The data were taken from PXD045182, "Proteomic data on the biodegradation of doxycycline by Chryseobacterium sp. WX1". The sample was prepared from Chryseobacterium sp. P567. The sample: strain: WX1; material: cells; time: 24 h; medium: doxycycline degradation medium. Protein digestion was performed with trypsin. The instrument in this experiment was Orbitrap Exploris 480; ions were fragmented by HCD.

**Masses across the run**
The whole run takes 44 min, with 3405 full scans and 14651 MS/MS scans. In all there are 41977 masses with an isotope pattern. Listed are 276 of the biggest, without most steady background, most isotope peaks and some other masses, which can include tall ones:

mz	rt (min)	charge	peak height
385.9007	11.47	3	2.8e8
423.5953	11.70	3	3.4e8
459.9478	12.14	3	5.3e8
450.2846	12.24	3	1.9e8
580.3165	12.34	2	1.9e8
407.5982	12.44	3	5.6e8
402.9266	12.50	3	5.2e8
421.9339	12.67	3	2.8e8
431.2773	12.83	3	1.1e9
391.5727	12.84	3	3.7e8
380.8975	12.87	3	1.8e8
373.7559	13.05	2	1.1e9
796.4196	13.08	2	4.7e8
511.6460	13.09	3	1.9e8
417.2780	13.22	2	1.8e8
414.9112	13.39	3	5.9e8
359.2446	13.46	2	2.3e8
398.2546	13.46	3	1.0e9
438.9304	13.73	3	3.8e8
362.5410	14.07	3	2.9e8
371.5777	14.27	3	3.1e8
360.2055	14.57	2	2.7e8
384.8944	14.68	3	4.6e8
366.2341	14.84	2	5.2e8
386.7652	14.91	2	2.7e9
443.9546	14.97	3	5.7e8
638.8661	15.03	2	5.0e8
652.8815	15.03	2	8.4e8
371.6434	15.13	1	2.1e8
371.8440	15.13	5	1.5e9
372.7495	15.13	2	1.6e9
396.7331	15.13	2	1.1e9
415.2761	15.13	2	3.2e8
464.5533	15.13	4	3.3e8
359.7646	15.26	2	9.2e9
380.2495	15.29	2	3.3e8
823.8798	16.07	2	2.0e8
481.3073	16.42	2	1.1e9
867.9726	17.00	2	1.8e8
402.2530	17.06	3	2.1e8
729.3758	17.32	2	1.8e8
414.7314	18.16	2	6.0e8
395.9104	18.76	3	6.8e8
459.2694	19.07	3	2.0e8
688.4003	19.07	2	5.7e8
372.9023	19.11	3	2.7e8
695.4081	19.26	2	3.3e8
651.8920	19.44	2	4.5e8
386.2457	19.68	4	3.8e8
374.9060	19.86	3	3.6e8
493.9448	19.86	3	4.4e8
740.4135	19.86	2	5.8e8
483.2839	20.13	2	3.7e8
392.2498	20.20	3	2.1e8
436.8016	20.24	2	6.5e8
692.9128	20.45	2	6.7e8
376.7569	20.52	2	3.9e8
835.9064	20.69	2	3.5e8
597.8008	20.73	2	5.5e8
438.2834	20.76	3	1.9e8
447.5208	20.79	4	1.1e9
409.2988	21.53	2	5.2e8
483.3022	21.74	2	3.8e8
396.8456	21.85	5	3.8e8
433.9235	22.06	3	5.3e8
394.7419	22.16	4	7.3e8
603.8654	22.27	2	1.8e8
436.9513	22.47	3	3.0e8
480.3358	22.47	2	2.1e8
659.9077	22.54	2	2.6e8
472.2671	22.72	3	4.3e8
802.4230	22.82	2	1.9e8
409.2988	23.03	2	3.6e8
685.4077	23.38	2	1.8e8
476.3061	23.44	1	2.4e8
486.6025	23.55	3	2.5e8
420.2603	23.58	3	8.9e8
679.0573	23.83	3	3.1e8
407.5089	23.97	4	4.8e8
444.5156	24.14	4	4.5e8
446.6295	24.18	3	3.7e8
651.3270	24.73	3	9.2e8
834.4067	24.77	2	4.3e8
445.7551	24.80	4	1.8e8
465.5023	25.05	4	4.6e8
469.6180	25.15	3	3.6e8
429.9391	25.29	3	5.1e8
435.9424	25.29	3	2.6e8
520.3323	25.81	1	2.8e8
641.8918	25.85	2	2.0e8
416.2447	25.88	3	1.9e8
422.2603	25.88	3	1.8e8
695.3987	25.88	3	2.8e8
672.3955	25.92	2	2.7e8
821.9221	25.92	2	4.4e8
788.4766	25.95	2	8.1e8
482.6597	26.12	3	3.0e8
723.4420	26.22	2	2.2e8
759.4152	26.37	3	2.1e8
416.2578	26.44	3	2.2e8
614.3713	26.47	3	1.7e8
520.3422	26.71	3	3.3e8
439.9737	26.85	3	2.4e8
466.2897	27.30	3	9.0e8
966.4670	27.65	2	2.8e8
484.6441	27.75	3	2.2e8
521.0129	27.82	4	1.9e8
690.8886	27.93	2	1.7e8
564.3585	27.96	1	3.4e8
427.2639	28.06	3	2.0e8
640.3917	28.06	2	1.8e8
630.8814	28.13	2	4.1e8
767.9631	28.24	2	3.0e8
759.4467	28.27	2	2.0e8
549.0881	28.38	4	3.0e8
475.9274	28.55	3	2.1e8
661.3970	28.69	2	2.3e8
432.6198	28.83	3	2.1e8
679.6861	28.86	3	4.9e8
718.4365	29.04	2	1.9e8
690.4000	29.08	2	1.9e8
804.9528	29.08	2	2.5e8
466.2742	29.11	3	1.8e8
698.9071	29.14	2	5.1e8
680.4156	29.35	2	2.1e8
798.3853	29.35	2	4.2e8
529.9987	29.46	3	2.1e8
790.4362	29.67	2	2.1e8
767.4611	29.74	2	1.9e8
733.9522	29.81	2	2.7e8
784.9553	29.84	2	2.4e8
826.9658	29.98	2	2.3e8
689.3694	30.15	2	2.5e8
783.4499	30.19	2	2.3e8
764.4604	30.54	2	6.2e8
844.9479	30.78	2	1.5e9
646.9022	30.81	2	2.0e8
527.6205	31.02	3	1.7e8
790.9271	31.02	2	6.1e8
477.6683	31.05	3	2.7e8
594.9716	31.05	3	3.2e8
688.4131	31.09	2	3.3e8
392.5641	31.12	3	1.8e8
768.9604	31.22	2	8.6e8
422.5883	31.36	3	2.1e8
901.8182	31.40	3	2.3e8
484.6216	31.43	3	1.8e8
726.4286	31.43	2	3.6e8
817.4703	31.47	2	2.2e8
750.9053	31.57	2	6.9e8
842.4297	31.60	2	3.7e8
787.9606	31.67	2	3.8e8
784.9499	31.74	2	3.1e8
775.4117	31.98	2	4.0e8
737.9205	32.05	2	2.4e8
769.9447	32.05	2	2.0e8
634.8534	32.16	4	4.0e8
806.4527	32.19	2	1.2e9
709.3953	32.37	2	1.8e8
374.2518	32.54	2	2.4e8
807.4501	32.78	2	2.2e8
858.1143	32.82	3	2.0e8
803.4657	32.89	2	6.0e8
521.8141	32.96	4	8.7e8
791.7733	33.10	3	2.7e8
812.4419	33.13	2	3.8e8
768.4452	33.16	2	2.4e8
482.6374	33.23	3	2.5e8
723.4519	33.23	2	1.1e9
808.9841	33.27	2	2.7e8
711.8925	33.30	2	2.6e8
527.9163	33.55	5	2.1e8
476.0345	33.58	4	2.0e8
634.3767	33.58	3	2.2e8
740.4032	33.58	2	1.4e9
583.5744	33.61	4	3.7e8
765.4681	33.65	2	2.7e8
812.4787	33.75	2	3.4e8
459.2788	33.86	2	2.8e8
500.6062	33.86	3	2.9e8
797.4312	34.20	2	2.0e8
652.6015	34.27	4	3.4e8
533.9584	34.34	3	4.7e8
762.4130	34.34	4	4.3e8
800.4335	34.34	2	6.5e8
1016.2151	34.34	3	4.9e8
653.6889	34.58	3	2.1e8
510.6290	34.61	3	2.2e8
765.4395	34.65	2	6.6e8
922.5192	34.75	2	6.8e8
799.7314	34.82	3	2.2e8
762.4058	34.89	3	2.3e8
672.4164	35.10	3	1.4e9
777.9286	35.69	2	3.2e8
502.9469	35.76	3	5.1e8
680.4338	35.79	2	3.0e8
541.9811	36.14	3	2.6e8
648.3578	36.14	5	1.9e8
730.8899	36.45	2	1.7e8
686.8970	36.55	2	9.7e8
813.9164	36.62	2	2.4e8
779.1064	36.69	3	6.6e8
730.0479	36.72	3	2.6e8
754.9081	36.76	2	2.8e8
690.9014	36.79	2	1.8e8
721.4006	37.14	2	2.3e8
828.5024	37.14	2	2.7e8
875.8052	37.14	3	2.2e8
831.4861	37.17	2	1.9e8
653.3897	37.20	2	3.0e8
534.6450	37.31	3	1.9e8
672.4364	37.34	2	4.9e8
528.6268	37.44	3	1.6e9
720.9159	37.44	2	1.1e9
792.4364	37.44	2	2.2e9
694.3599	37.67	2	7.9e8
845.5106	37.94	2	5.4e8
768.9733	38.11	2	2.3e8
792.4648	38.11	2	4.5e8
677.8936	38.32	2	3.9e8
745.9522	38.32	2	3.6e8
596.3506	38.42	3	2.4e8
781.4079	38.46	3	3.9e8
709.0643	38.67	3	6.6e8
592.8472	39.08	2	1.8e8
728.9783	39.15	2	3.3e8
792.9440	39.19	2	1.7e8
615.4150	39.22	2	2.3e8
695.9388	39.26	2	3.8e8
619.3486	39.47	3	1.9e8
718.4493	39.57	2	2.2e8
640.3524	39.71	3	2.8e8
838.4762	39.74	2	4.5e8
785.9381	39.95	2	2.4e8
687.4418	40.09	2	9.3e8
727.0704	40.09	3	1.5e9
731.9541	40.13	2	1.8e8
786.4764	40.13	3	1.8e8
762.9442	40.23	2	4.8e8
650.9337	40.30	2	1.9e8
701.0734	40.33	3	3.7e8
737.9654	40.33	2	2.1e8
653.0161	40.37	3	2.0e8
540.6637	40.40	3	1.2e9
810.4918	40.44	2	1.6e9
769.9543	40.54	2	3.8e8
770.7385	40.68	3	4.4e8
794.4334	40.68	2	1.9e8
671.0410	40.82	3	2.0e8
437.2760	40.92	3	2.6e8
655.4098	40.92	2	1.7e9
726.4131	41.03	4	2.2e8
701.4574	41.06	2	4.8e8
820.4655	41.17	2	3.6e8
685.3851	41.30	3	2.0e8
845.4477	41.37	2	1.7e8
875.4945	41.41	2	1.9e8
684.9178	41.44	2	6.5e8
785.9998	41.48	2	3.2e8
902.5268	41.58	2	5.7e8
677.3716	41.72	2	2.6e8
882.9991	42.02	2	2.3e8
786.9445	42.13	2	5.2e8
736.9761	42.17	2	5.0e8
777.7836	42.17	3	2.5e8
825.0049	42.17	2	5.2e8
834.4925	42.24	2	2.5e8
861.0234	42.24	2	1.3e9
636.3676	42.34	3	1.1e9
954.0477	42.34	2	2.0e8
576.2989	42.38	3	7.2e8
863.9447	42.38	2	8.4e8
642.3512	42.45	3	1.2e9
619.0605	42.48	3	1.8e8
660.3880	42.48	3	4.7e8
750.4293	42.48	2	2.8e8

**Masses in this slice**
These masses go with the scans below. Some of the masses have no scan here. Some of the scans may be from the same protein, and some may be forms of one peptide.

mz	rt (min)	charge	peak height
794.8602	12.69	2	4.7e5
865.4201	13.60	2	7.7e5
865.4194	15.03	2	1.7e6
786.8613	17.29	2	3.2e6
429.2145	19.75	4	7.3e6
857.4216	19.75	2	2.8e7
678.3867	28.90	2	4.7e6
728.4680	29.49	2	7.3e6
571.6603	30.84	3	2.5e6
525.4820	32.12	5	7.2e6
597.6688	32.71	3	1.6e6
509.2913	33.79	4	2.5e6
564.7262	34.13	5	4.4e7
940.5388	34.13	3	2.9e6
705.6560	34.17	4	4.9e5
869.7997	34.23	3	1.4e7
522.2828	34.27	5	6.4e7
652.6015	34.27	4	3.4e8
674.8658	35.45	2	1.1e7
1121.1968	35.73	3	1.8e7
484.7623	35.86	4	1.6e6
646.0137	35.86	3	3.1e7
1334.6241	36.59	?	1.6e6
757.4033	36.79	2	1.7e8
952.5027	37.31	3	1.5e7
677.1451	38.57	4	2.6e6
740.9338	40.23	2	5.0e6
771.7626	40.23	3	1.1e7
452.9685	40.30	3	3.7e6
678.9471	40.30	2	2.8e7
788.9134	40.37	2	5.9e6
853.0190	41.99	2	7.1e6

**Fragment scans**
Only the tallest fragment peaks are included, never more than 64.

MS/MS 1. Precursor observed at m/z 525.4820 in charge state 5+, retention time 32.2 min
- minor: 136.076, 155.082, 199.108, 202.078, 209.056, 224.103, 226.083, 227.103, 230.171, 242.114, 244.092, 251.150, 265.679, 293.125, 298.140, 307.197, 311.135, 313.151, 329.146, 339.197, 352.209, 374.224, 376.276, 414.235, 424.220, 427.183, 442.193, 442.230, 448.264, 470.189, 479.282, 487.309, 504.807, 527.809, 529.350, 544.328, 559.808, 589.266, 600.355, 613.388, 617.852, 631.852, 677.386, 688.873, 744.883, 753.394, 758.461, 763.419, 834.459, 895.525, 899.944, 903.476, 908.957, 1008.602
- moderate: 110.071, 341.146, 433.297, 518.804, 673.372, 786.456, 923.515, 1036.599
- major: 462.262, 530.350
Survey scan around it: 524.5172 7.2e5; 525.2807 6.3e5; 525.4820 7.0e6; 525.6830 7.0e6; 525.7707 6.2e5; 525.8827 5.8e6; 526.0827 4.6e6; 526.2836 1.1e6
Interpretation: [TMT6plex]-SGIGEIHIPENEPGSSIM[Oxidation]PGK[TMT6plex] [99%]
Identified fragments: y3 (530.35) | b7^2 (462.26) | b6 (786.46) | H immonium (110.07) | b7 (923.52) | b8 (1036.60) | b8^2 (518.80) | PEN internal (341.15) | y2 (433.30) | b5 (673.37) | y1 (376.28) | y3^2 (265.68) | b10^2 (631.85) | y9^2 (559.81) | b11^2 (688.87) | b2 (374.22) | PGSSI internal (442.23) | b12^2 (753.39) | y4-CH4SO (613.39) | PENE internal (470.19) | PE internal (227.10) | y9-CH4SO^2 (527.81) | PGSS internal (329.15) | y4 (677.39) | cleaved tag (230.17) | PGS internal (242.11) | PG internal (155.08) | b3 (487.31) | b12-NH3^2 (744.88) | EN-H2O internal (226.08) | y4^2 (339.20) | b4 (544.33) | a8 (1008.60) | a6 (758.46) | EN internal (244.09) | PGS-H2O internal (224.10) | PE-CO internal (199.11) | y4-CH4SO^2 (307.20) | a7 (895.53) | PGSSIM[Oxidation] internal (589.27) | b16-NH3^2 (908.96) | IH internal (251.15)

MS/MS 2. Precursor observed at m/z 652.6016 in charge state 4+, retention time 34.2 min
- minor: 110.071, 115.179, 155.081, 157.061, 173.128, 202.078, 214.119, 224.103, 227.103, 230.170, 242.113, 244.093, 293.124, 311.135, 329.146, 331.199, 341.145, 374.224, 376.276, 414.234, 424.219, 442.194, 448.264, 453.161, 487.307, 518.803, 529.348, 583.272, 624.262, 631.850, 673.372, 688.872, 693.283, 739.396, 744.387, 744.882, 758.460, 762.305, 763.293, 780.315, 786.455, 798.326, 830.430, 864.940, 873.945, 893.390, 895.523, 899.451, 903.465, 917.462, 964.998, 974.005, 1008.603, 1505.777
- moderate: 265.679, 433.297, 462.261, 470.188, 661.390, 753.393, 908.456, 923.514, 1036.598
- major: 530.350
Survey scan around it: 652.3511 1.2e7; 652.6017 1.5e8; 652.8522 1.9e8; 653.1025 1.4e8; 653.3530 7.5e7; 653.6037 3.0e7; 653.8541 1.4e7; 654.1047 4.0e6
Against scan 1, the neutral mass is about 16.00 Da lighter. The peaks in common include scan 1's b8^2, b10^2, b11^2, b12^2, y1, y2, y3 and y3^2. Moved by the same mass, divided by the ion's charge: that scan's y4 to 661.39, y4^2 to 331.20.
Interpretation: [TMT6plex]-SGIGEIHIPENEPGSSIMPGK[TMT6plex] [99%]
Identified fragments: y3 (530.35) | b12^2 (753.39) | b8 (1036.60) | y3^2 (265.68) | b7 (923.51) | y2 (433.30) | b7^2 (462.26) | PENE internal (470.19) | y4 (661.39) | b16-H2O^2 (908.46) | b6 (786.46) | y1 (376.28) | b5 (673.37) | b8^2 (518.80) | b11^2 (688.87) | H immonium (110.07) | PEN internal (341.15) | cleaved tag (230.17) | PG internal (155.08) | PGS-H2O internal (224.10) | b10^2 (631.85) | b15-H2O^2 (864.94) | b14^2 (830.43) | a8 (1008.60) | y4^2 (331.20) | a7 (895.52) | b16^2 (917.46) | b12-NH3^2 (744.88) | PE internal (227.10) | b15^2 (873.95) | PGS internal (242.11) | b12 (1505.78) | b17-H2O^2 (965.00) | EN internal (244.09) | b3 (487.31) | PENEPG internal (624.26) | a6 (758.46) | PGSS internal (329.15) | b12-H2O^2 (744.39) | b2 (374.22) | b17^2 (974.01)

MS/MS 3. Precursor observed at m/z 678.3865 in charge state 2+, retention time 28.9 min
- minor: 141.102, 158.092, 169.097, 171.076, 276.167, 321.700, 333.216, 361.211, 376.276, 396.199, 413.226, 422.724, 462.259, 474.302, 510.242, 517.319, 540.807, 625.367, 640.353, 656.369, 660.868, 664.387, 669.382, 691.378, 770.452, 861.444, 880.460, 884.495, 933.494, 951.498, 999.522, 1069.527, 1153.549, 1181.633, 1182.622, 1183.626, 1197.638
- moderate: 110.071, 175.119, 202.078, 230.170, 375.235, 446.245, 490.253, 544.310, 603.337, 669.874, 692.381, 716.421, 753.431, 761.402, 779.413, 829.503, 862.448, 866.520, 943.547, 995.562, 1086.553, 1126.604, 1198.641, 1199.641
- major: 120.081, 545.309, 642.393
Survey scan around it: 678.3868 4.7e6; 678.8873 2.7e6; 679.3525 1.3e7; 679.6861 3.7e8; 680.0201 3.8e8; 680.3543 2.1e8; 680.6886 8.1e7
Interpretation: [TMT6plex]-MELIINHTR [99%]
Identified fragments: cleaved tag (230.17) | y1 (175.12) | H immonium (110.07) | b4 (716.42) | parent-NH3^2 (669.87) | b3 (603.34) | b6 (943.55) | b2 (490.25) | b5 (829.50) | y8 (995.56) | y6 (753.43) | y7 (866.52) | b1 (361.21) | parent-H2O^2 (669.38) | a1 (333.22) | y5 (640.35) | y4-NH3 (510.24) | b7^2 (540.81) | y3-NH3 (396.20) | y2 (276.17) | y3 (413.23) | y1-NH3 (158.09) | a2 (462.26)

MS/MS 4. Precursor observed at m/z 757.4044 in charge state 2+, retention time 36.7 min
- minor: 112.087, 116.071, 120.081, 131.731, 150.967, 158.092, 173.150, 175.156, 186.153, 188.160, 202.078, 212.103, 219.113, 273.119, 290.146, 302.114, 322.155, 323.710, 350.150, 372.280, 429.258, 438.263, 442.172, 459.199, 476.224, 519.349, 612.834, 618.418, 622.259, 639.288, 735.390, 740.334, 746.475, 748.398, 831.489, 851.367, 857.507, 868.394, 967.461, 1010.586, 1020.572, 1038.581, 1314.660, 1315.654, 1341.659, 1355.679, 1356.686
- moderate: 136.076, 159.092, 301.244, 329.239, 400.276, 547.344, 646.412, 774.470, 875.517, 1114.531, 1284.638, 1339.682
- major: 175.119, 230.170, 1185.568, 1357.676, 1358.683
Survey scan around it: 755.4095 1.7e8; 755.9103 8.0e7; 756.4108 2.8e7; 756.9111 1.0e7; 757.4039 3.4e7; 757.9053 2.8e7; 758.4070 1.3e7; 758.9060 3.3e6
Interpretation: [TMT6plex]-VAFVQTYWDR [99%]
Identified fragments: y1 (175.12) | cleaved tag (230.17) | y9 (1185.57) | b3 (547.34) | b1 (329.24) | a1 (301.24) | b4 (646.41) | b2 (400.28) | W immonium (159.09) | b5 (774.47) | b6 (875.52) | y8 (1114.53) | Y immonium (136.08) | b9 (1339.68) | y7 (967.46) | b7 (1038.58) | y3-NH3 (459.20) | b6-H2O (857.51) | y6 (868.39) | y2-NH3 (273.12) | a3 (519.35) | y1-NH3 (158.09) | b7-H2O (1020.57) | y5 (740.33) | R-NH3 immonium (112.09) | y4 (639.29) | y2 (290.15) | parent-H2O^2 (748.40) | y3 (476.22) | a4 (618.42) | a2 (372.28) | a7 (1010.59) | y4-NH3 (622.26) | y6-NH3 (851.37) | F immonium (120.08) | a5 (746.48) | YW-CO internal (322.16) | AF internal (219.11) | YW internal (350.15) | WD internal (302.11)

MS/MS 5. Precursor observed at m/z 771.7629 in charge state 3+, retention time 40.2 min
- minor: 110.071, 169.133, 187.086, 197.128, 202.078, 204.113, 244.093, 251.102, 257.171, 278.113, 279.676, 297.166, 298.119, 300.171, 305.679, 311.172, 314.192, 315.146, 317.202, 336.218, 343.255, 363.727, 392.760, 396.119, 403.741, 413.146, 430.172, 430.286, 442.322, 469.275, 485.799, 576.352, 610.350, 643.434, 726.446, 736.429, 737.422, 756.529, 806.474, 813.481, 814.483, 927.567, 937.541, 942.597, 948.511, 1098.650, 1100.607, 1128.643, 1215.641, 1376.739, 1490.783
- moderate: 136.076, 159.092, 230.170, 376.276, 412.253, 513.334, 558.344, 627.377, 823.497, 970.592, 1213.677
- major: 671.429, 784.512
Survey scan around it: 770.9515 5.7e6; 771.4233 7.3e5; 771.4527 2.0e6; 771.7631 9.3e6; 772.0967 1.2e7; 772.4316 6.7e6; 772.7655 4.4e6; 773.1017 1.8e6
Interpretation: [TMT6plex]-SIQLLWQDYNPVNHK[TMT6plex] [99%]
Identified fragments: b5 (784.51) | b4 (671.43) | W immonium (159.09) | y5 (823.50) | y3 (627.38) | b3 (558.34) | y1 (376.28) | y2 (513.33) | Y immonium (136.08) | cleaved tag (230.17) | y5^2 (412.25) | b6 (970.59) | b8 (1213.68) | y3^2 (314.19) | b2 (430.29) | y4 (726.45) | WQD internal (430.17) | PV-CO internal (169.13) | y6 (937.54) | NPV internal (311.17) | QD internal (244.09) | a4 (643.43) | y2^2 (257.17) | b1 (317.20) | H immonium (110.07) | y3-NH3 (610.35) | y8 (1215.64) | WQ internal (315.15) | b7 (1098.65) | y5-NH3 (806.47) | y3-NH3^2 (305.68) | b10 (1490.78) | y5-NH3^2 (403.74) | PV internal (197.13) | a6 (942.60) | b9 (1376.74) | y7 (1100.61) | YN internal (278.11) | y6^2 (469.28) | LW internal (300.17) | y4^2 (363.73)

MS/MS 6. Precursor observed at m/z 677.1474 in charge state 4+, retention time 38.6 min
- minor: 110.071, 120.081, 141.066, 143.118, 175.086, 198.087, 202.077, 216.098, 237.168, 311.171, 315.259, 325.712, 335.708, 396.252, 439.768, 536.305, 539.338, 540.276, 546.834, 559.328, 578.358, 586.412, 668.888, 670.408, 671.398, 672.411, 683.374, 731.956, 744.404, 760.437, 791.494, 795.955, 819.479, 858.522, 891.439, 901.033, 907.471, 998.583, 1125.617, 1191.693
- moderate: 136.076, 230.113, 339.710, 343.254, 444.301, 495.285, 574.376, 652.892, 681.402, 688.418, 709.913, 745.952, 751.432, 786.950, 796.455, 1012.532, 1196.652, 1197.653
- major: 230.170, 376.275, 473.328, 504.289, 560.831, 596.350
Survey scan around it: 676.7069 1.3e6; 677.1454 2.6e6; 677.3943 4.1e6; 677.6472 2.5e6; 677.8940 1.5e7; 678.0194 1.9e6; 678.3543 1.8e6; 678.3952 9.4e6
Interpretation: [TMT6plex]-TLPHLSELALGGTAVGTGLNTPK[TMT6plex] [98%]
Identified fragments: y2 (473.33) | b9^2 (596.35) | cleaved tag (230.17) | b8^2 (560.83) | b7^2 (504.29) | y1 (376.28) | b13-H2O^2 (751.43) | y4 (688.42) | b4^2 (339.71) | b10^2 (652.89) | b7-H2O^2 (495.29) | b14-H2O^2 (786.95) | b2 (444.30) | b12^2 (709.91) | y3 (574.38) | b11^2 (681.40) | GTA internal (230.11) | y2^2 (237.17) | H immonium (110.07) | y4-H2O (670.41) | NT-H2O internal (198.09) | b6^2 (439.77) | b5^2 (396.25) | NT internal (216.10) | b13^2 (760.44) | y4-NH3 (671.40) | y8-H2O (998.58) | y4-H2O^2 (335.71) | b5 (791.49) | y6 (858.52) | b14^2 (795.96) | b9 (1191.69)

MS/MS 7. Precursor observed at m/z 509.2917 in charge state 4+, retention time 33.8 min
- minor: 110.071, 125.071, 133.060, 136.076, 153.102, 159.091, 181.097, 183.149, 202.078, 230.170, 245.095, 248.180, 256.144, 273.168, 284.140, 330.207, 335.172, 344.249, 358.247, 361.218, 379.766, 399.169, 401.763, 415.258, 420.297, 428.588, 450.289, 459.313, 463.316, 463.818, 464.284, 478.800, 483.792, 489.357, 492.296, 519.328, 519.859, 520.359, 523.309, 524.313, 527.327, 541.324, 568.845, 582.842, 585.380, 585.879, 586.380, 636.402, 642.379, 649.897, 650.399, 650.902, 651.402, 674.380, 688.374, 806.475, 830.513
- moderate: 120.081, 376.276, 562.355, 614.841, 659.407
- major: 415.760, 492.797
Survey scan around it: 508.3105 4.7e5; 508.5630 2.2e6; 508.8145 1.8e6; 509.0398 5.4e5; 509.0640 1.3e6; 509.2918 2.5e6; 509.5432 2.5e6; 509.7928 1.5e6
Interpretation: [TMT6plex]-K[TMT6plex]QDPGPM[Oxidation]FPWK[TMT6plex] [99%]
Identified fragments: b5^2 (492.80) | b3^2 (415.76) | F immonium (120.08) | y1 (376.28) | y3 (659.41) | y2 (562.36) | b7^2 (614.84) | y3^2 (330.21) | cleaved tag (230.17) | b6^2 (541.32) | b3 (830.51) | y4 (806.48) | y3-NH3 (642.38) | PW-CO internal (256.14) | b4^2 (464.28) | PGPM[Oxidation] internal (399.17) | b5-H2O^2 (483.79) | PW internal (284.14) | W immonium (159.09) | b8^2 (688.37) | PM[Oxidation] internal (245.10) | b2^2 (358.25) | y2-NH3^2 (273.17)

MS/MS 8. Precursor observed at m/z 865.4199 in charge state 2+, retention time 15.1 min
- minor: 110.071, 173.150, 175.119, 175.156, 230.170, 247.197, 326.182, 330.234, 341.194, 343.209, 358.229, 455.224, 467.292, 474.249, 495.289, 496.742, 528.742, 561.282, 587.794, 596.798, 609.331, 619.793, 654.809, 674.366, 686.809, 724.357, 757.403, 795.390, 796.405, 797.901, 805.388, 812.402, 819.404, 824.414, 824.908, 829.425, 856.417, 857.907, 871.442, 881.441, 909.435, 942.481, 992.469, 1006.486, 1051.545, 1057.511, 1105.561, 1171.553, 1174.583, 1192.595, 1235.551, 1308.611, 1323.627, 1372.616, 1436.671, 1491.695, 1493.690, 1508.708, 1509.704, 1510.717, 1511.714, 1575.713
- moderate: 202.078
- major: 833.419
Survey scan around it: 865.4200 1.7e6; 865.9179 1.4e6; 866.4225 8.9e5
Interpretation: [TMT6plex]-QHNDANM[Oxidation]ISMPAR [99%]
Identified fragments: parent-CH4SO^2 (833.42) | b1 (358.23) | y9-CH4SO (942.48) | cleaved tag (230.17) | b4 (724.36) | y12-CH4SO (1308.61) | y3-NH3 (326.18) | y1 (175.12) | y11-CH4SO (1171.55) | y3 (343.21) | b2 (495.29) | a1 (330.23) | b6^2 (455.22) | b7^2 (528.74) | y12-CH4SO^2 (654.81) | H immonium (110.07) | b6 (909.44) | a6 (881.44) | y5 (561.28) | a2 (467.29) | b5 (795.39) | y10-CH4SO (1057.51) | b3 (609.33) | y4 (474.25) | b10-CH4SO (1323.63) | y8-CH4SO (871.44) | b7-CH4SO (992.47) | y7-CH4SO (757.40) | b8-CH4SO (1105.56) | y6 (674.37) | b9-H2O^2 (619.79) | y12 (1372.62) | parent-H2O^2 (856.42) | b9-CH4SO (1192.60) | y9 (1006.49) | y11 (1235.55) | y12^2 (686.81)

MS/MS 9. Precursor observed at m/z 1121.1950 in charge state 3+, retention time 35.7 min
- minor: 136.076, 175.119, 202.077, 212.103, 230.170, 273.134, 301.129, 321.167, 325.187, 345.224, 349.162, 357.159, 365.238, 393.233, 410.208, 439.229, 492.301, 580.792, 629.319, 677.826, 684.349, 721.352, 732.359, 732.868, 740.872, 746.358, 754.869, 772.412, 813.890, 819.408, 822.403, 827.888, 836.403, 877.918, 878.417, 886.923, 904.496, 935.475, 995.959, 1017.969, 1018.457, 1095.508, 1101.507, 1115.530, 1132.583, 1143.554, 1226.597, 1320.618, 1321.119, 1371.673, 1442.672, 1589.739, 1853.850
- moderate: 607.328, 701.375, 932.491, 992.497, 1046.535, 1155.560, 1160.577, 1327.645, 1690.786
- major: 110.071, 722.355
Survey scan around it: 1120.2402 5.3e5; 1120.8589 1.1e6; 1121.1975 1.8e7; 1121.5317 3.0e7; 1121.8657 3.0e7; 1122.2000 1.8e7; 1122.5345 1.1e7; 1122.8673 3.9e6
Interpretation: unknown

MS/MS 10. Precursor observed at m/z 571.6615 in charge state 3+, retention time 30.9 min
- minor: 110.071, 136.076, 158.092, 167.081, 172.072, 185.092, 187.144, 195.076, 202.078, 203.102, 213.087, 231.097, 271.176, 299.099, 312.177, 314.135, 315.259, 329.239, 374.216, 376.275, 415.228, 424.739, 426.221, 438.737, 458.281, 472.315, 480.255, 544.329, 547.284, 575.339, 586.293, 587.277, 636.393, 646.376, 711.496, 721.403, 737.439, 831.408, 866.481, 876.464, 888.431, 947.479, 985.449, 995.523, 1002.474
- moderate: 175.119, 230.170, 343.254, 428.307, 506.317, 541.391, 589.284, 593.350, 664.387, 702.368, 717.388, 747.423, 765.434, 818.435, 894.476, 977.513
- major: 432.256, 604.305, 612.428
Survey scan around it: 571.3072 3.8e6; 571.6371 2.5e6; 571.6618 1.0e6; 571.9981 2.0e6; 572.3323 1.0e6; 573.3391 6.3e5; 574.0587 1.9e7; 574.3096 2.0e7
Interpretation: [TMT6plex]-VVLAVNGEIYNHR [99%]
Identified fragments: b4 (612.43) | b3 (541.39) | y1 (175.12) | y4 (589.28) | cleaved tag (230.17) | b2 (428.31) | y5 (702.37) | y8 (1002.47) | b5 (711.50) | y7 (888.43) | Y immonium (136.08) | b1 (329.24) | H immonium (110.07) | y3 (426.22) | y1-NH3 (158.09) | y8-NH3 (985.45) | y2 (312.18) | y6 (831.41)

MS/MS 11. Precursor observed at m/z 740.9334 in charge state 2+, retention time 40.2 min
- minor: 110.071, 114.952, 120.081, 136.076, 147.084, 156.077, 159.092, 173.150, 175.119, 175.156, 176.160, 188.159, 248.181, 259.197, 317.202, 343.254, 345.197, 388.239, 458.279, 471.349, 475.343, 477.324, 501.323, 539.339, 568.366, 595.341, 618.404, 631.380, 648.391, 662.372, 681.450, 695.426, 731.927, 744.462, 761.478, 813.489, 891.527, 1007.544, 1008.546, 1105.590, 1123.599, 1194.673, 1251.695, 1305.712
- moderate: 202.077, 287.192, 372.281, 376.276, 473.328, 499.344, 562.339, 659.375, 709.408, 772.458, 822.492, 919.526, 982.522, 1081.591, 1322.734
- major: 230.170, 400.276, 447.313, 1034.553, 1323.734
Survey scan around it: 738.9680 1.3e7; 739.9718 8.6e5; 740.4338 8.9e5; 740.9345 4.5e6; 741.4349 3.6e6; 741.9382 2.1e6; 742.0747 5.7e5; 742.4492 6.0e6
Interpretation: [TMT6plex]-GIVC[Carbamidomethyl]LFDAK[TMT6plex] [99%]
Identified fragments: y2 (447.31) | cleaved tag (230.17) | b7 (1034.55) | b2 (400.28) | y1 (376.28) | b4 (659.38) | b3 (499.34) | a2 (372.28) | y6 (982.52) | b1 (287.19) | y4 (709.41) | y7 (1081.59) | b5 (772.46) | y3 (562.34) | y5 (822.49) | b6 (919.53) | F immonium (120.08) | b8 (1105.59) | a4 (631.38) | a3 (471.35) | a5 (744.46) | parent-H2O^2 (731.93) | a6 (891.53) | y8 (1194.67) | a1 (259.20)

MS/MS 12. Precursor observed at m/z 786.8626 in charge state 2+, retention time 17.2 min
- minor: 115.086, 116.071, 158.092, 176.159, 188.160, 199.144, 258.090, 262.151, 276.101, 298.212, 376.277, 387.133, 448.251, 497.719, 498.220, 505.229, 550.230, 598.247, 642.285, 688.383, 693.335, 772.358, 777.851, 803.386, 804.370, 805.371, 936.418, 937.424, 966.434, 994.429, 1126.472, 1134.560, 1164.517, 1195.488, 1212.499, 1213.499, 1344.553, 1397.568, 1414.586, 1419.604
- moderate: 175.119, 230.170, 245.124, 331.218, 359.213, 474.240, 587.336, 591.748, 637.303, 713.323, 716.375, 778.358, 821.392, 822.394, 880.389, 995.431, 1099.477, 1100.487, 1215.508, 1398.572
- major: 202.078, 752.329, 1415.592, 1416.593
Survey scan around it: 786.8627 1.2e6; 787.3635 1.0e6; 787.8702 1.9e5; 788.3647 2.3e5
Interpretation: [TMT6plex]-EDYDQNMSVSR [99%]
Identified fragments: b4 (752.33) | b2 (474.24) | cleaved tag (230.17) | y1 (175.12) | y7 (821.39) | b1 (359.21) | y9 (1099.48) | y2-NH3 (245.12) | b5 (880.39) | b3 (637.30) | a1 (331.22) | b6 (994.43) | y1-NH3 (158.09) | y2 (262.15) | y4 (448.25) | y6 (693.34) | y7-NH3 M+1 (805.37) | y7-H2O (803.39) | y8 M+1 (937.42) | y7-NH3 (804.37) | parent-H2O^2 (777.85) | a6 (966.43) | b8 (1212.50) | y8 (936.42)

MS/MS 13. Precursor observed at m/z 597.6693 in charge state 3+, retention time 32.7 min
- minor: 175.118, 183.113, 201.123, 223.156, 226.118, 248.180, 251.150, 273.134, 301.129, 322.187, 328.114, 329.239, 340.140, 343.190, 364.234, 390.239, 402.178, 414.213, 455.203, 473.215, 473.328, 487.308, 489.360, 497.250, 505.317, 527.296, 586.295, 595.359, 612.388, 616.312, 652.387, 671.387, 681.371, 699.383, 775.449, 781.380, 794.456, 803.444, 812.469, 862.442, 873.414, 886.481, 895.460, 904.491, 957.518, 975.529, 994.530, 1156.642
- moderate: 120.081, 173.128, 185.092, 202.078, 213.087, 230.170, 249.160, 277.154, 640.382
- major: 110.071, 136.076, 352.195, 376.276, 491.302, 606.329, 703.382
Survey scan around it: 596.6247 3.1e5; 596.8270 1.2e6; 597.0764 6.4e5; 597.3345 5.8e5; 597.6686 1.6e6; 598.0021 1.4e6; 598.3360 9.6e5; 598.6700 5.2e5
Interpretation: YLILHYTALPDDK[TMT6plex] [99%]
Identified fragments: y3 (606.33) | y4 (703.38) | y1 (376.28) | Y immonium (136.08) | y2 (491.30) | y4^2 (352.20) | H immonium (110.07) | cleaved tag (230.17) | a2 (249.16) | b2 (277.15) | PD-CO internal (185.09) | PD internal (213.09) | b5 (640.38) | b8 (975.53) | b3 (390.24) | b8-H2O (957.52) | ILH internal (364.23) | b6 (803.44) | a5 (612.39) | HY internal (301.13) | ILHY internal (527.30) | LH internal (251.15) | HY-CO internal (273.13) | b7 (904.49) | HYTA internal (473.22) | b7-H2O (886.48) | LHY internal (414.21) | LH-CO internal (223.16) | PDD internal (328.11) | HYT internal (402.18) | a6 (775.45) | y4-H2O^2 (343.19)

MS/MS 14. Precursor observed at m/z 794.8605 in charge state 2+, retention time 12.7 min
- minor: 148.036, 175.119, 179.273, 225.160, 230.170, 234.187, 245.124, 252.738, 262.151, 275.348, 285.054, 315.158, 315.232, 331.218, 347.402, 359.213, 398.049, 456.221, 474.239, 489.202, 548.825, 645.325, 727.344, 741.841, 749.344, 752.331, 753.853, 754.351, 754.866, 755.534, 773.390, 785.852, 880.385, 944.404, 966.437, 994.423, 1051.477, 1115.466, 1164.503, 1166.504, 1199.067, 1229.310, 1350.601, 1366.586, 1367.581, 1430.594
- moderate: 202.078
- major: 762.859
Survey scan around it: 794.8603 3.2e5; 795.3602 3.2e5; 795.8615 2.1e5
Compared with scan 12, the neutral mass is about 16.00 Da heavier. Shared peaks include that scan's b1, b2, b4, b5, b6, y1 and y2. Shifted by that mass: scan 12's y9 to 1115.47.
Interpretation: [TMT6plex]-EDYDQNM[Oxidation]SVSR [99%]
Identified fragments: parent-CH4SO^2 (762.86) | b4 (752.33) | b2 (474.24) | y7-CH4SO (773.39) | y1 (175.12) | cleaved tag (230.17) | y9-CH4SO (1051.48) | b1 (359.21) | b5 (880.39) | y10-CH4SO (1166.50) | a6 (966.44) | b8-CH4SO (1164.50) | parent-H2O^2 (785.85) | a1 (331.22) | b6 (994.42) | y2-NH3 (245.12) | b10-CH4SO (1350.60) | y9 (1115.47) | y2 (262.15)

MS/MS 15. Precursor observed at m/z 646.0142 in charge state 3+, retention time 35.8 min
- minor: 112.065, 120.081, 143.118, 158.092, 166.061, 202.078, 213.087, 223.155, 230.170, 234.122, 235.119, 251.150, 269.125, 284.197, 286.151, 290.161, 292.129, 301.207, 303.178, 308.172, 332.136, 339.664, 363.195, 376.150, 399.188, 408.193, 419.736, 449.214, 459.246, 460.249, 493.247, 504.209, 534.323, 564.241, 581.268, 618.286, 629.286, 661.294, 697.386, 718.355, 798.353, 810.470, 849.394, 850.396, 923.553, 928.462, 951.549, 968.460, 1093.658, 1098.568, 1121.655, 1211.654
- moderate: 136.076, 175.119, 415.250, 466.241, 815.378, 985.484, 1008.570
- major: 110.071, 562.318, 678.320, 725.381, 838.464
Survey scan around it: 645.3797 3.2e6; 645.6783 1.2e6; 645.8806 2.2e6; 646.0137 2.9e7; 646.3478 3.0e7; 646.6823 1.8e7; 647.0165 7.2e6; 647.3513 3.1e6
Interpretation: [TMT6plex]-ANFYLIGIHPDYQR [99%]
Identified fragments: H immonium (110.07) | y5 (678.32) | b4 (725.38) | b5 (838.46) | b3 (562.32) | Y immonium (136.08) | b7 (1008.57) | y3 (466.24) | y8 (985.48) | y6 (815.38) | y1 (175.12) | b2 (415.25) | b6 (951.55) | y6^2 (408.19) | a3 (534.32) | a4 (697.39) | y9 (1098.57) | F immonium (120.08) | b8 (1121.66) | y5-NH3 (661.29) | y4 (581.27) | a5 (810.47) | y6-H2O^2 (399.19) | PD internal (213.09) | b1 (301.21) | y7 (928.46) | cleaved tag (230.17) | GIH internal (308.17) | y4-NH3 (564.24) | y5^2 (339.66) | HP internal (235.12) | PDY internal (376.15) | a8 (1093.66) | PDYQ internal (504.21) | y10 (1211.65) | y3-NH3 (449.21) | y2-NH3 (286.15) | y8^2 (493.25) | y1-NH3 (158.09) | YQ internal (292.13) | IH internal (251.15) | y2 (303.18) | y6-NH3 (798.35) | y8-NH3 (968.46) | LIG internal (284.20) | IH-CO internal (223.16) | a6 (923.55)

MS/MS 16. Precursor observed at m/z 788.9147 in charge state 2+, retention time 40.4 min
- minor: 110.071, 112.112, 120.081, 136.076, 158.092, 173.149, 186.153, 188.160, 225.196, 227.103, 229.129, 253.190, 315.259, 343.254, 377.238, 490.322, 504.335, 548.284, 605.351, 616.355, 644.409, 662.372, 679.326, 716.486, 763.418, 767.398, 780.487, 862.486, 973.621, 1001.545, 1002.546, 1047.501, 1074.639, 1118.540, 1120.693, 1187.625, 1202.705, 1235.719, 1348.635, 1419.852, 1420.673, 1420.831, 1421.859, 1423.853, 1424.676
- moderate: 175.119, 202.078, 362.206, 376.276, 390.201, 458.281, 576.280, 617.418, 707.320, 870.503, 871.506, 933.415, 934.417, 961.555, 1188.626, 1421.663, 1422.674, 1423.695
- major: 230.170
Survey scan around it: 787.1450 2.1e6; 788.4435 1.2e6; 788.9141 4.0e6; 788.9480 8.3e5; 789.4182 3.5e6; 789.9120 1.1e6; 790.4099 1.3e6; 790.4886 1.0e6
Interpretation: [TMT6plex]-C[Carbamidomethyl]WMPEIATLAR [99%]
Identified fragments: cleaved tag (230.17) | b1 (390.20) | y1 (175.12) | b3 (707.32) | y8 (870.50) | b2 (576.28) | a1 (362.21) | b5 (933.42) | a2 (548.28) | y6 (644.41) | y9 (1001.55) | y10 (1187.63) | a3 (679.33) | y1-NH3 (158.09) | y2-NH3 (229.13)

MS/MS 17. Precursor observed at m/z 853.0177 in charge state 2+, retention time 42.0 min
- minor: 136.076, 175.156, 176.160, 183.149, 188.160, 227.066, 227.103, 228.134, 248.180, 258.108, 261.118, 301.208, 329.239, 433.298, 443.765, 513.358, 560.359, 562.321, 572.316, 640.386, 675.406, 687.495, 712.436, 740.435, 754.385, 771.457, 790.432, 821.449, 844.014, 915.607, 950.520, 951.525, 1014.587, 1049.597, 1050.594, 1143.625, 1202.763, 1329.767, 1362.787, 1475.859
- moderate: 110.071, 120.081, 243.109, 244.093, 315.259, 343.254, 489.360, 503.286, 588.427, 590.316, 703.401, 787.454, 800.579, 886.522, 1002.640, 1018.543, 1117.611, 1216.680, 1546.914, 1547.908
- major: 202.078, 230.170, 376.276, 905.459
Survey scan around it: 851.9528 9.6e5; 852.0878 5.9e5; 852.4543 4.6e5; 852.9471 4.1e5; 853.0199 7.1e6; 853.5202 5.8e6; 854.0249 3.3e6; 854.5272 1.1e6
Interpretation: [TMT6plex]-LC[Carbamidomethyl]SISDLVVIK[TMT6plex] [99%]
Identified fragments: cleaved tag (230.17) | y1 (376.28) | b6 (905.46) | b8 (1117.61) | y2 (489.36) | b9 (1216.68) | b1 (343.25) | b7 (1018.54) | y3 (588.43) | y5 (800.58) | y7 (1002.64) | b3 (590.32) | a1 (315.26) | b4 (703.40) | b2 (503.29) | y10 (1362.79) | y4 (687.50) | b10 (1329.77) | parent-H2O^2 (844.01) | a4 (675.41) | y6 (915.61) | b5 (790.43) | y9 (1202.76) | a3 (562.32)

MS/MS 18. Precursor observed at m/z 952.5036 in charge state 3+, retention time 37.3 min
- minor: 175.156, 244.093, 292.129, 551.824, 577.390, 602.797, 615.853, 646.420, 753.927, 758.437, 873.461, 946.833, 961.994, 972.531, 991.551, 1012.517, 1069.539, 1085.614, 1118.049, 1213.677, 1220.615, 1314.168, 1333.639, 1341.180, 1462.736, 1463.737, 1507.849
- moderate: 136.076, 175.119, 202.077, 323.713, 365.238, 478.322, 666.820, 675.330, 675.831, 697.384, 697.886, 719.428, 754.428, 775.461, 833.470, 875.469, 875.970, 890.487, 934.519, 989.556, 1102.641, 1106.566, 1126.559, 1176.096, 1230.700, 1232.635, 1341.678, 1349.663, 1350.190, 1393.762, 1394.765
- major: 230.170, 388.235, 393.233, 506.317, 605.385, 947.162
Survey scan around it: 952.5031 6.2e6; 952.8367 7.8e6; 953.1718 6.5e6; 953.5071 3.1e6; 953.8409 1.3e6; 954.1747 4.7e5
Interpretation: [TMT6plex]-YLVNNTGDNEIYQLVDENK[TMT6plex]R [99%]
Identified fragments: cleaved tag (230.17) | b2 (506.32) | b1 (393.23) | y4^2 (388.24) | b3 (605.39) | y12^2 M+1 (875.97) | b4 (719.43) | b10 (1349.66) | y9 M+1 (1394.77) | y4 (775.46) | y6 (989.56) | Y immonium (136.08) | b8 (1106.57) | b5 (833.47) | y9 (1393.76) | y5 (890.49) | y1 (175.12) | a1 (365.24) | y7 (1102.64) | y12^2 (875.47) | y9^2 M+1 (697.89) | y8 (1230.70) | b6 (934.52) | y3^2 (323.71) | y10^2 M+1 (754.43) | a2 (478.32) | y9^2 (697.38) | y5-NH3 (873.46) | parent-NH3^3 (946.83) | b11 M+1 (1463.74) | NE internal (244.09) | y8-NH3 (1213.68) | y3 (646.42) | y10^2 (753.93) | YQ internal (292.13) | b11 (1462.74) | y6-NH3 (972.53) | b9 (1220.62) | a3 (577.39) | y7-NH3 (1085.61) | y8^2 (615.85) | y7^2 (551.82) | y4-NH3 (758.44)

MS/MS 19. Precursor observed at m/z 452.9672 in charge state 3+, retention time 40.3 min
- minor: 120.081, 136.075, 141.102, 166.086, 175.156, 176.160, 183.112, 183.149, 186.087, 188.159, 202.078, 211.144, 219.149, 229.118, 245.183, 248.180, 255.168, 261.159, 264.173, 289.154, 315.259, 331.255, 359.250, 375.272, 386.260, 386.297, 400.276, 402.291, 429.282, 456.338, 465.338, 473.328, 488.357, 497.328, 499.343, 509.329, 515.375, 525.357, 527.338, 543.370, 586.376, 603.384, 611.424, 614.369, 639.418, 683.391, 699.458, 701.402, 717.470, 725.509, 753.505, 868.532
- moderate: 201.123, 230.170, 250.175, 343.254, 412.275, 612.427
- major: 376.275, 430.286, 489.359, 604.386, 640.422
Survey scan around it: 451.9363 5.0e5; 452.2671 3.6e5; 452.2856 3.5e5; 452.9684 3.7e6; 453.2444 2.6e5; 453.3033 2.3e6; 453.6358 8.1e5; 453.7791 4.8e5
Interpretation: [TMT6plex]-LSPLIDLK[TMT6plex] [99%]
Identified fragments: b4 (640.42) | b2 (430.29) | y1 (376.28) | y3 (604.39) | y2 (489.36) | a4 (612.43) | cleaved tag (230.17) | b1 (343.25) | b2-H2O (412.28) | ID-CO internal (201.12) | y4 (717.47) | b6 (868.53) | y3-H2O (586.38) | ID internal (229.12) | a1 (315.26) | b3 (527.34) | b3-H2O (509.33) | a2 (402.29) | b5 (753.51) | y4-H2O (699.46) | y2^2 (245.18) | a5 (725.51) | a3 (499.34) | PL-CO internal (183.15) | y1-NH3 (359.25) | PL internal (211.14)

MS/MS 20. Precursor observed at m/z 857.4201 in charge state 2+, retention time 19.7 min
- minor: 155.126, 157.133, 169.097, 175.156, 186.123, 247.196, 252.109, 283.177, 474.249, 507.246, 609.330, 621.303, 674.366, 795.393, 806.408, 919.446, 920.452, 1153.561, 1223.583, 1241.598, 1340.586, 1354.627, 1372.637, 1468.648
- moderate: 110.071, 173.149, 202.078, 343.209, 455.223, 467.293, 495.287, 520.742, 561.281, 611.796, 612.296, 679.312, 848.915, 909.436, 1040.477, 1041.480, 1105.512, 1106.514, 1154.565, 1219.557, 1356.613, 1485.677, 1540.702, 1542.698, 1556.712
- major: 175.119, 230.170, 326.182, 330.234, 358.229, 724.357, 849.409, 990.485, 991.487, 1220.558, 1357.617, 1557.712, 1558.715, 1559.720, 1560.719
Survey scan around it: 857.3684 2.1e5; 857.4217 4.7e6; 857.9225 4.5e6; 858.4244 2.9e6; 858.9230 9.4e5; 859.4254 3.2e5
Compared with scan 8, the neutral mass is about 16.00 Da lighter. Shared peaks include scan 8's b5, b6, b6^2, y1, y3, y4, y5 and y6. Shifted by that mass, divided by the ion's charge: that scan's b7^2 to 520.74, y9 to 990.49, y11 to 1219.56, y12 to 1356.61.
Interpretation: [TMT6plex]-QHNDANMISMPAR [99%]
Identified fragments: b1 (358.23) | cleaved tag (230.17) | y3-NH3 (326.18) | y9 (990.49) | y1 (175.12) | b4 (724.36) | a1 (330.23) | b6^2 (455.22) | y3 (343.21) | b2 (495.29) | parent-NH3^2 (848.92) | H immonium (110.07) | y11 (1219.56) | y5 (561.28) | b7^2 (520.74) | y12 (1356.61) | b7 M+1 (1041.48) | b7 (1040.48) | b6 (909.44) | a2 (467.29) | y10 (1105.51) | b9-H2O^2 (611.80) | y4 (474.25) | b3 (609.33) | PA internal (169.10) | b8 (1153.56) | b5 (795.39) | y6 (674.37) | y8 (919.45) | HN internal (252.11)

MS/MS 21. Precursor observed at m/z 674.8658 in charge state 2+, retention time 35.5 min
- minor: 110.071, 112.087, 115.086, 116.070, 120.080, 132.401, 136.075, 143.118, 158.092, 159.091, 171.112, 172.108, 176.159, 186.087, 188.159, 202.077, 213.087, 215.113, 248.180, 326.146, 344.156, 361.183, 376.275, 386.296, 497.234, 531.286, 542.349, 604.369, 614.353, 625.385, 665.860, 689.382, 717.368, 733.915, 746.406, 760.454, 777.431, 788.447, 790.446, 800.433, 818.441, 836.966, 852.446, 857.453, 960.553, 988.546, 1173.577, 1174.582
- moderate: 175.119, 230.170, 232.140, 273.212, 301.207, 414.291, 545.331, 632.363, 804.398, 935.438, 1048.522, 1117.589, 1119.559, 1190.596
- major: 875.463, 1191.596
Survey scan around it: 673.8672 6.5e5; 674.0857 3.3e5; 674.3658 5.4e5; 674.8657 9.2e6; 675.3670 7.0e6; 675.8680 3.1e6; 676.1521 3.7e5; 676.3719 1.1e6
Interpretation: [TMT6plex]-ALMSWGIEGR [99%]
Identified fragments: b6 (875.46) | y2 (232.14) | cleaved tag (230.17) | b1 (301.21) | b2 (414.29) | y9 (1048.52) | y8 (935.44) | b4 (632.36) | y1 (175.12) | b3 (545.33) | y7 (804.40) | b8 (1117.59) | a1 (273.21) | b7 (988.55) | y1-NH3 (158.09) | parent-H2O^2 (665.86) | b5 (818.44) | y5 (531.29) | y6 (717.37) | y2-NH3 (215.11) | a2 (386.30) | a7 (960.55) | a5 (790.45) | W immonium (159.09) | R-NH3 immonium (112.09) | y3-NH3 (344.16) | y3 (361.18) | GI-CO internal (143.12) | b4-H2O (614.35) | b5-H2O (800.43) | GI internal (171.11) | b6-H2O (857.45) | a4 (604.37)

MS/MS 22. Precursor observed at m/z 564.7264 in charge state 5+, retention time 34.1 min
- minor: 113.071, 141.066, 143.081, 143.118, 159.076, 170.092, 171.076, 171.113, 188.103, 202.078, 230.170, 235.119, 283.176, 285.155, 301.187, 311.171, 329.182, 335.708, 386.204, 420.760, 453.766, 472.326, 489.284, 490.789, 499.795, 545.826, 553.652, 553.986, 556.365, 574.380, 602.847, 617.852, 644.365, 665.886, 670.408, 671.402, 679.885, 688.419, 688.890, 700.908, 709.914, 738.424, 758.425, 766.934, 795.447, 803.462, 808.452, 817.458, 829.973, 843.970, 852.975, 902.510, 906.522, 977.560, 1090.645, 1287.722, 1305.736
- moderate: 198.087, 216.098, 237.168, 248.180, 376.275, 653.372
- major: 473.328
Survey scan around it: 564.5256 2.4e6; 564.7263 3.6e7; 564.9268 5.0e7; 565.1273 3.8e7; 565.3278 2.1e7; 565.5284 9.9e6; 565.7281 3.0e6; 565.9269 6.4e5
Against scan 6, this peptide measures about 114.04 Da heavier. Shared peaks include scan 6's y1, y2, y2^2, y3 and y4. Moved by the same mass, divided by the ion's charge: that scan's b8^2 to 617.85 (b9^2 here), b9 to 1305.74 (b10 here), b9^2 to 653.37 (b10^2 here), b10^2 to 709.91 (b11^2 here), b11^2 to 738.42 (b12^2 here).
Interpretation: [TMT6plex]-NTLPHLSELALGGTAVGTGLNTPK[TMT6plex] [99%]
Identified fragments: y2 (473.33) | y2^2 (237.17) | y1 (376.28) | NT internal (216.10) | NT-H2O internal (198.09) | b10^2 (653.37) | b14-H2O^2 (808.45) | y4-H2O (670.41) | b15-H2O^2 (843.97) | LG-CO internal (143.12) | y4-H2O^2 (335.71) | b11^2 (709.91) | NT-CO internal (188.10) | b13^2 (766.93) | b14^2 (817.46) | b15^2 (852.98) | y4 (688.42) | LNT-H2O internal (311.17) | cleaved tag (230.17) | GT-H2O internal (141.07) | LNT internal (329.18) | y3 (574.38) | b12^2 (738.42) | LG internal (171.11) | y8-H2O^2 (499.80) | b9^2 (617.85) | y3-H2O (556.37) | GT internal (159.08) | b11-H2O^2 (700.91) | b10 (1305.74) | GLN internal (285.16) | y6-H2O^2 (420.76) | PH internal (235.12) | b13-NH3^2 (758.43) | TGLN internal (386.20) | b16^2 (902.51)

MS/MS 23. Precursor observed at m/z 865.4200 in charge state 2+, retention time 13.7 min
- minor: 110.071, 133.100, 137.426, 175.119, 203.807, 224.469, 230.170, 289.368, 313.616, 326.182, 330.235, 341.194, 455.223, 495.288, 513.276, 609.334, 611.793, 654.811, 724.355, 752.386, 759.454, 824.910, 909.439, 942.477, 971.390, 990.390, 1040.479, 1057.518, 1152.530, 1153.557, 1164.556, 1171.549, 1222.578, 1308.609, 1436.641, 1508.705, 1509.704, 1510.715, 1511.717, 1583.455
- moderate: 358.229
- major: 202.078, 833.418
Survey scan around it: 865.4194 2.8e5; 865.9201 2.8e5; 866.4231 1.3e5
Same precursor as scan 8. A modification may sit on another residue here, which would move the fragments between the two sites. The peaks in common include scan 8's b1, b2, b3, b4, b6, b6^2 and y1.
Interpretation: [TMT6plex]-QHNDANMISM[Oxidation]PAR [98%]
Identified fragments: parent-CH4SO^2 (833.42) | b1 (358.23) | y9-CH4SO (942.48) | cleaved tag (230.17) | b4 (724.36) | y12-CH4SO (1308.61) | y11-CH4SO (1171.55) | H immonium (110.07) | b6^2 (455.22) | y1 (175.12) | y3-NH3 (326.18) | b3 (609.33) | b8 (1153.56) | b2 (495.29) | a1 (330.24) | y5-CH4SO (513.28) | b7 (1040.48) | b6 (909.44) | b9-H2O (1222.58) | b9-H2O^2 (611.79)

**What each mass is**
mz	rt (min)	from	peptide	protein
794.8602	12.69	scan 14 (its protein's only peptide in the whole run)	[TMT6plex]-EDYDQNM[Oxidation]SVSR	Glycosyltransferase WbuB (A0A411DQU2) (rests on one peptide)
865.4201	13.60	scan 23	[TMT6plex]-QHNDANMISM[Oxidation]PAR	rpiB
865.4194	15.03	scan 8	[TMT6plex]-QHNDANM[Oxidation]ISMPAR	rpiB
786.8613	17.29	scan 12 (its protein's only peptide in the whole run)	[TMT6plex]-EDYDQNMSVSR	Glycosyltransferase WbuB (A0A411DQU2) (rests on one peptide)
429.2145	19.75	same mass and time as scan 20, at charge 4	[TMT6plex]-QHNDANMISMPAR	rpiB
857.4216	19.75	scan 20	[TMT6plex]-QHNDANMISMPAR	rpiB
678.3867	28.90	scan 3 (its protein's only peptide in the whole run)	[TMT6plex]-MELIINHTR	thiS (rests on one peptide)
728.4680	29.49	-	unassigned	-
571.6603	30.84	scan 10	[TMT6plex]-VVLAVNGEIYNHR	asparagine synthase (glutamine-hydrolyzing) (A0A411DQ89)
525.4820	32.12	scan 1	[TMT6plex]-SGIGEIHIPENEPGSSIM[Oxidation]PGK[TMT6plex]	fumC
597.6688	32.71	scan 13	YLILHYTALPDDK[TMT6plex]	N-acetylmuramoyl-L-alanine amidase (A0A0N0ZW36)
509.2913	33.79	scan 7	[TMT6plex]-K[TMT6plex]QDPGPM[Oxidation]FPWK[TMT6plex]	N-acetylmuramoyl-L-alanine amidase (A0A0N0ZW36)
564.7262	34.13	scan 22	[TMT6plex]-NTLPHLSELALGGTAVGTGLNTPK[TMT6plex]	fumC
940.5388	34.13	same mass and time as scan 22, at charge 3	[TMT6plex]-NTLPHLSELALGGTAVGTGLNTPK[TMT6plex]	fumC
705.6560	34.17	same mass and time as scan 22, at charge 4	[TMT6plex]-NTLPHLSELALGGTAVGTGLNTPK[TMT6plex]	fumC
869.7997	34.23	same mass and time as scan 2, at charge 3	[TMT6plex]-SGIGEIHIPENEPGSSIMPGK[TMT6plex]	fumC
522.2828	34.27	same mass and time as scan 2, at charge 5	[TMT6plex]-SGIGEIHIPENEPGSSIMPGK[TMT6plex]	fumC
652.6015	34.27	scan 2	[TMT6plex]-SGIGEIHIPENEPGSSIMPGK[TMT6plex]	fumC
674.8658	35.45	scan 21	[TMT6plex]-ALMSWGIEGR	asparagine synthase (glutamine-hydrolyzing) (A0A411DQ89)
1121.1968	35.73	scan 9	unassigned	-
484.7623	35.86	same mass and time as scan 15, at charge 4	[TMT6plex]-ANFYLIGIHPDYQR	N-acetyltransferase (A0AAD0YZ10)
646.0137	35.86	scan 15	[TMT6plex]-ANFYLIGIHPDYQR	N-acetyltransferase (A0AAD0YZ10)
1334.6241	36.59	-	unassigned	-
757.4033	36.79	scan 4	[TMT6plex]-VAFVQTYWDR	TonB-dependent receptor (A0A411DU58)
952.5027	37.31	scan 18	[TMT6plex]-YLVNNTGDNEIYQLVDENK[TMT6plex]R	N-acetylmuramoyl-L-alanine amidase (A0A0N0ZW36)
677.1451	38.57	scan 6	[TMT6plex]-TLPHLSELALGGTAVGTGLNTPK[TMT6plex]	fumC
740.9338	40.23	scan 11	[TMT6plex]-GIVC[Carbamidomethyl]LFDAK[TMT6plex]	asparagine synthase (glutamine-hydrolyzing) (A0A411DQ89)
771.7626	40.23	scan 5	[TMT6plex]-SIQLLWQDYNPVNHK[TMT6plex]	N-acetyltransferase (A0AAD0YZ10)
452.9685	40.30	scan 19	[TMT6plex]-LSPLIDLK[TMT6plex]	Methyltransferase (A0A5R9PTZ7)
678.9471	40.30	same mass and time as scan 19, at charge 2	[TMT6plex]-LSPLIDLK[TMT6plex]	Methyltransferase (A0A5R9PTZ7)
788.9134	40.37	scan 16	[TMT6plex]-C[Carbamidomethyl]WMPEIATLAR	rpiB
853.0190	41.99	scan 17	[TMT6plex]-LC[Carbamidomethyl]SISDLVVIK[TMT6plex]	a variant or close relative of Methyltransferase (A0A5R9PTZ7)

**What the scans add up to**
- Scans 1, 2, 6 and 22: 3 peptides of Fumarate hydratase class II (fumC, A0A411DP64, Chryseobacterium indologenes). These scans cover residues 217-240 and 304-324 of its 464 residues.
- Scans 5 and 15: 2 peptides of N-acetyltransferase (EG352_19035, A0AAD0YZ10, Chryseobacterium indologenes). These scans cover residues 304-317 and 351-365 of its 379 residues.
- Scans 7, 13 and 18: 3 peptides of N-acetylmuramoyl-L-alanine amidase (AOB46_20050, A0A0N0ZW36, Chryseobacterium indologenes). These scans cover residues 107-119, 133-152 and 231-241 of its 341 residues.
- Scans 8, 16, 20 and 23: 2 peptides of Ribose 5-phosphate isomerase B (rpiB, A0AAD0YU03, Chryseobacterium indologenes). These scans cover residues 87-110 of its 144 residues.
- Scans 10, 11 and 21: 3 peptides of asparagine synthase (glutamine-hydrolyzing) (EU348_15350, A0A411DQ89, Chryseobacterium indologenes). These scans cover residues 3-11, 70-82 and 392-401 of its 555 residues.
- Scans 17 and 19: 2 peptides of Methyltransferase (EG352_04270, A0A5R9PTZ7, Chryseobacterium indologenes) or of its close relatives.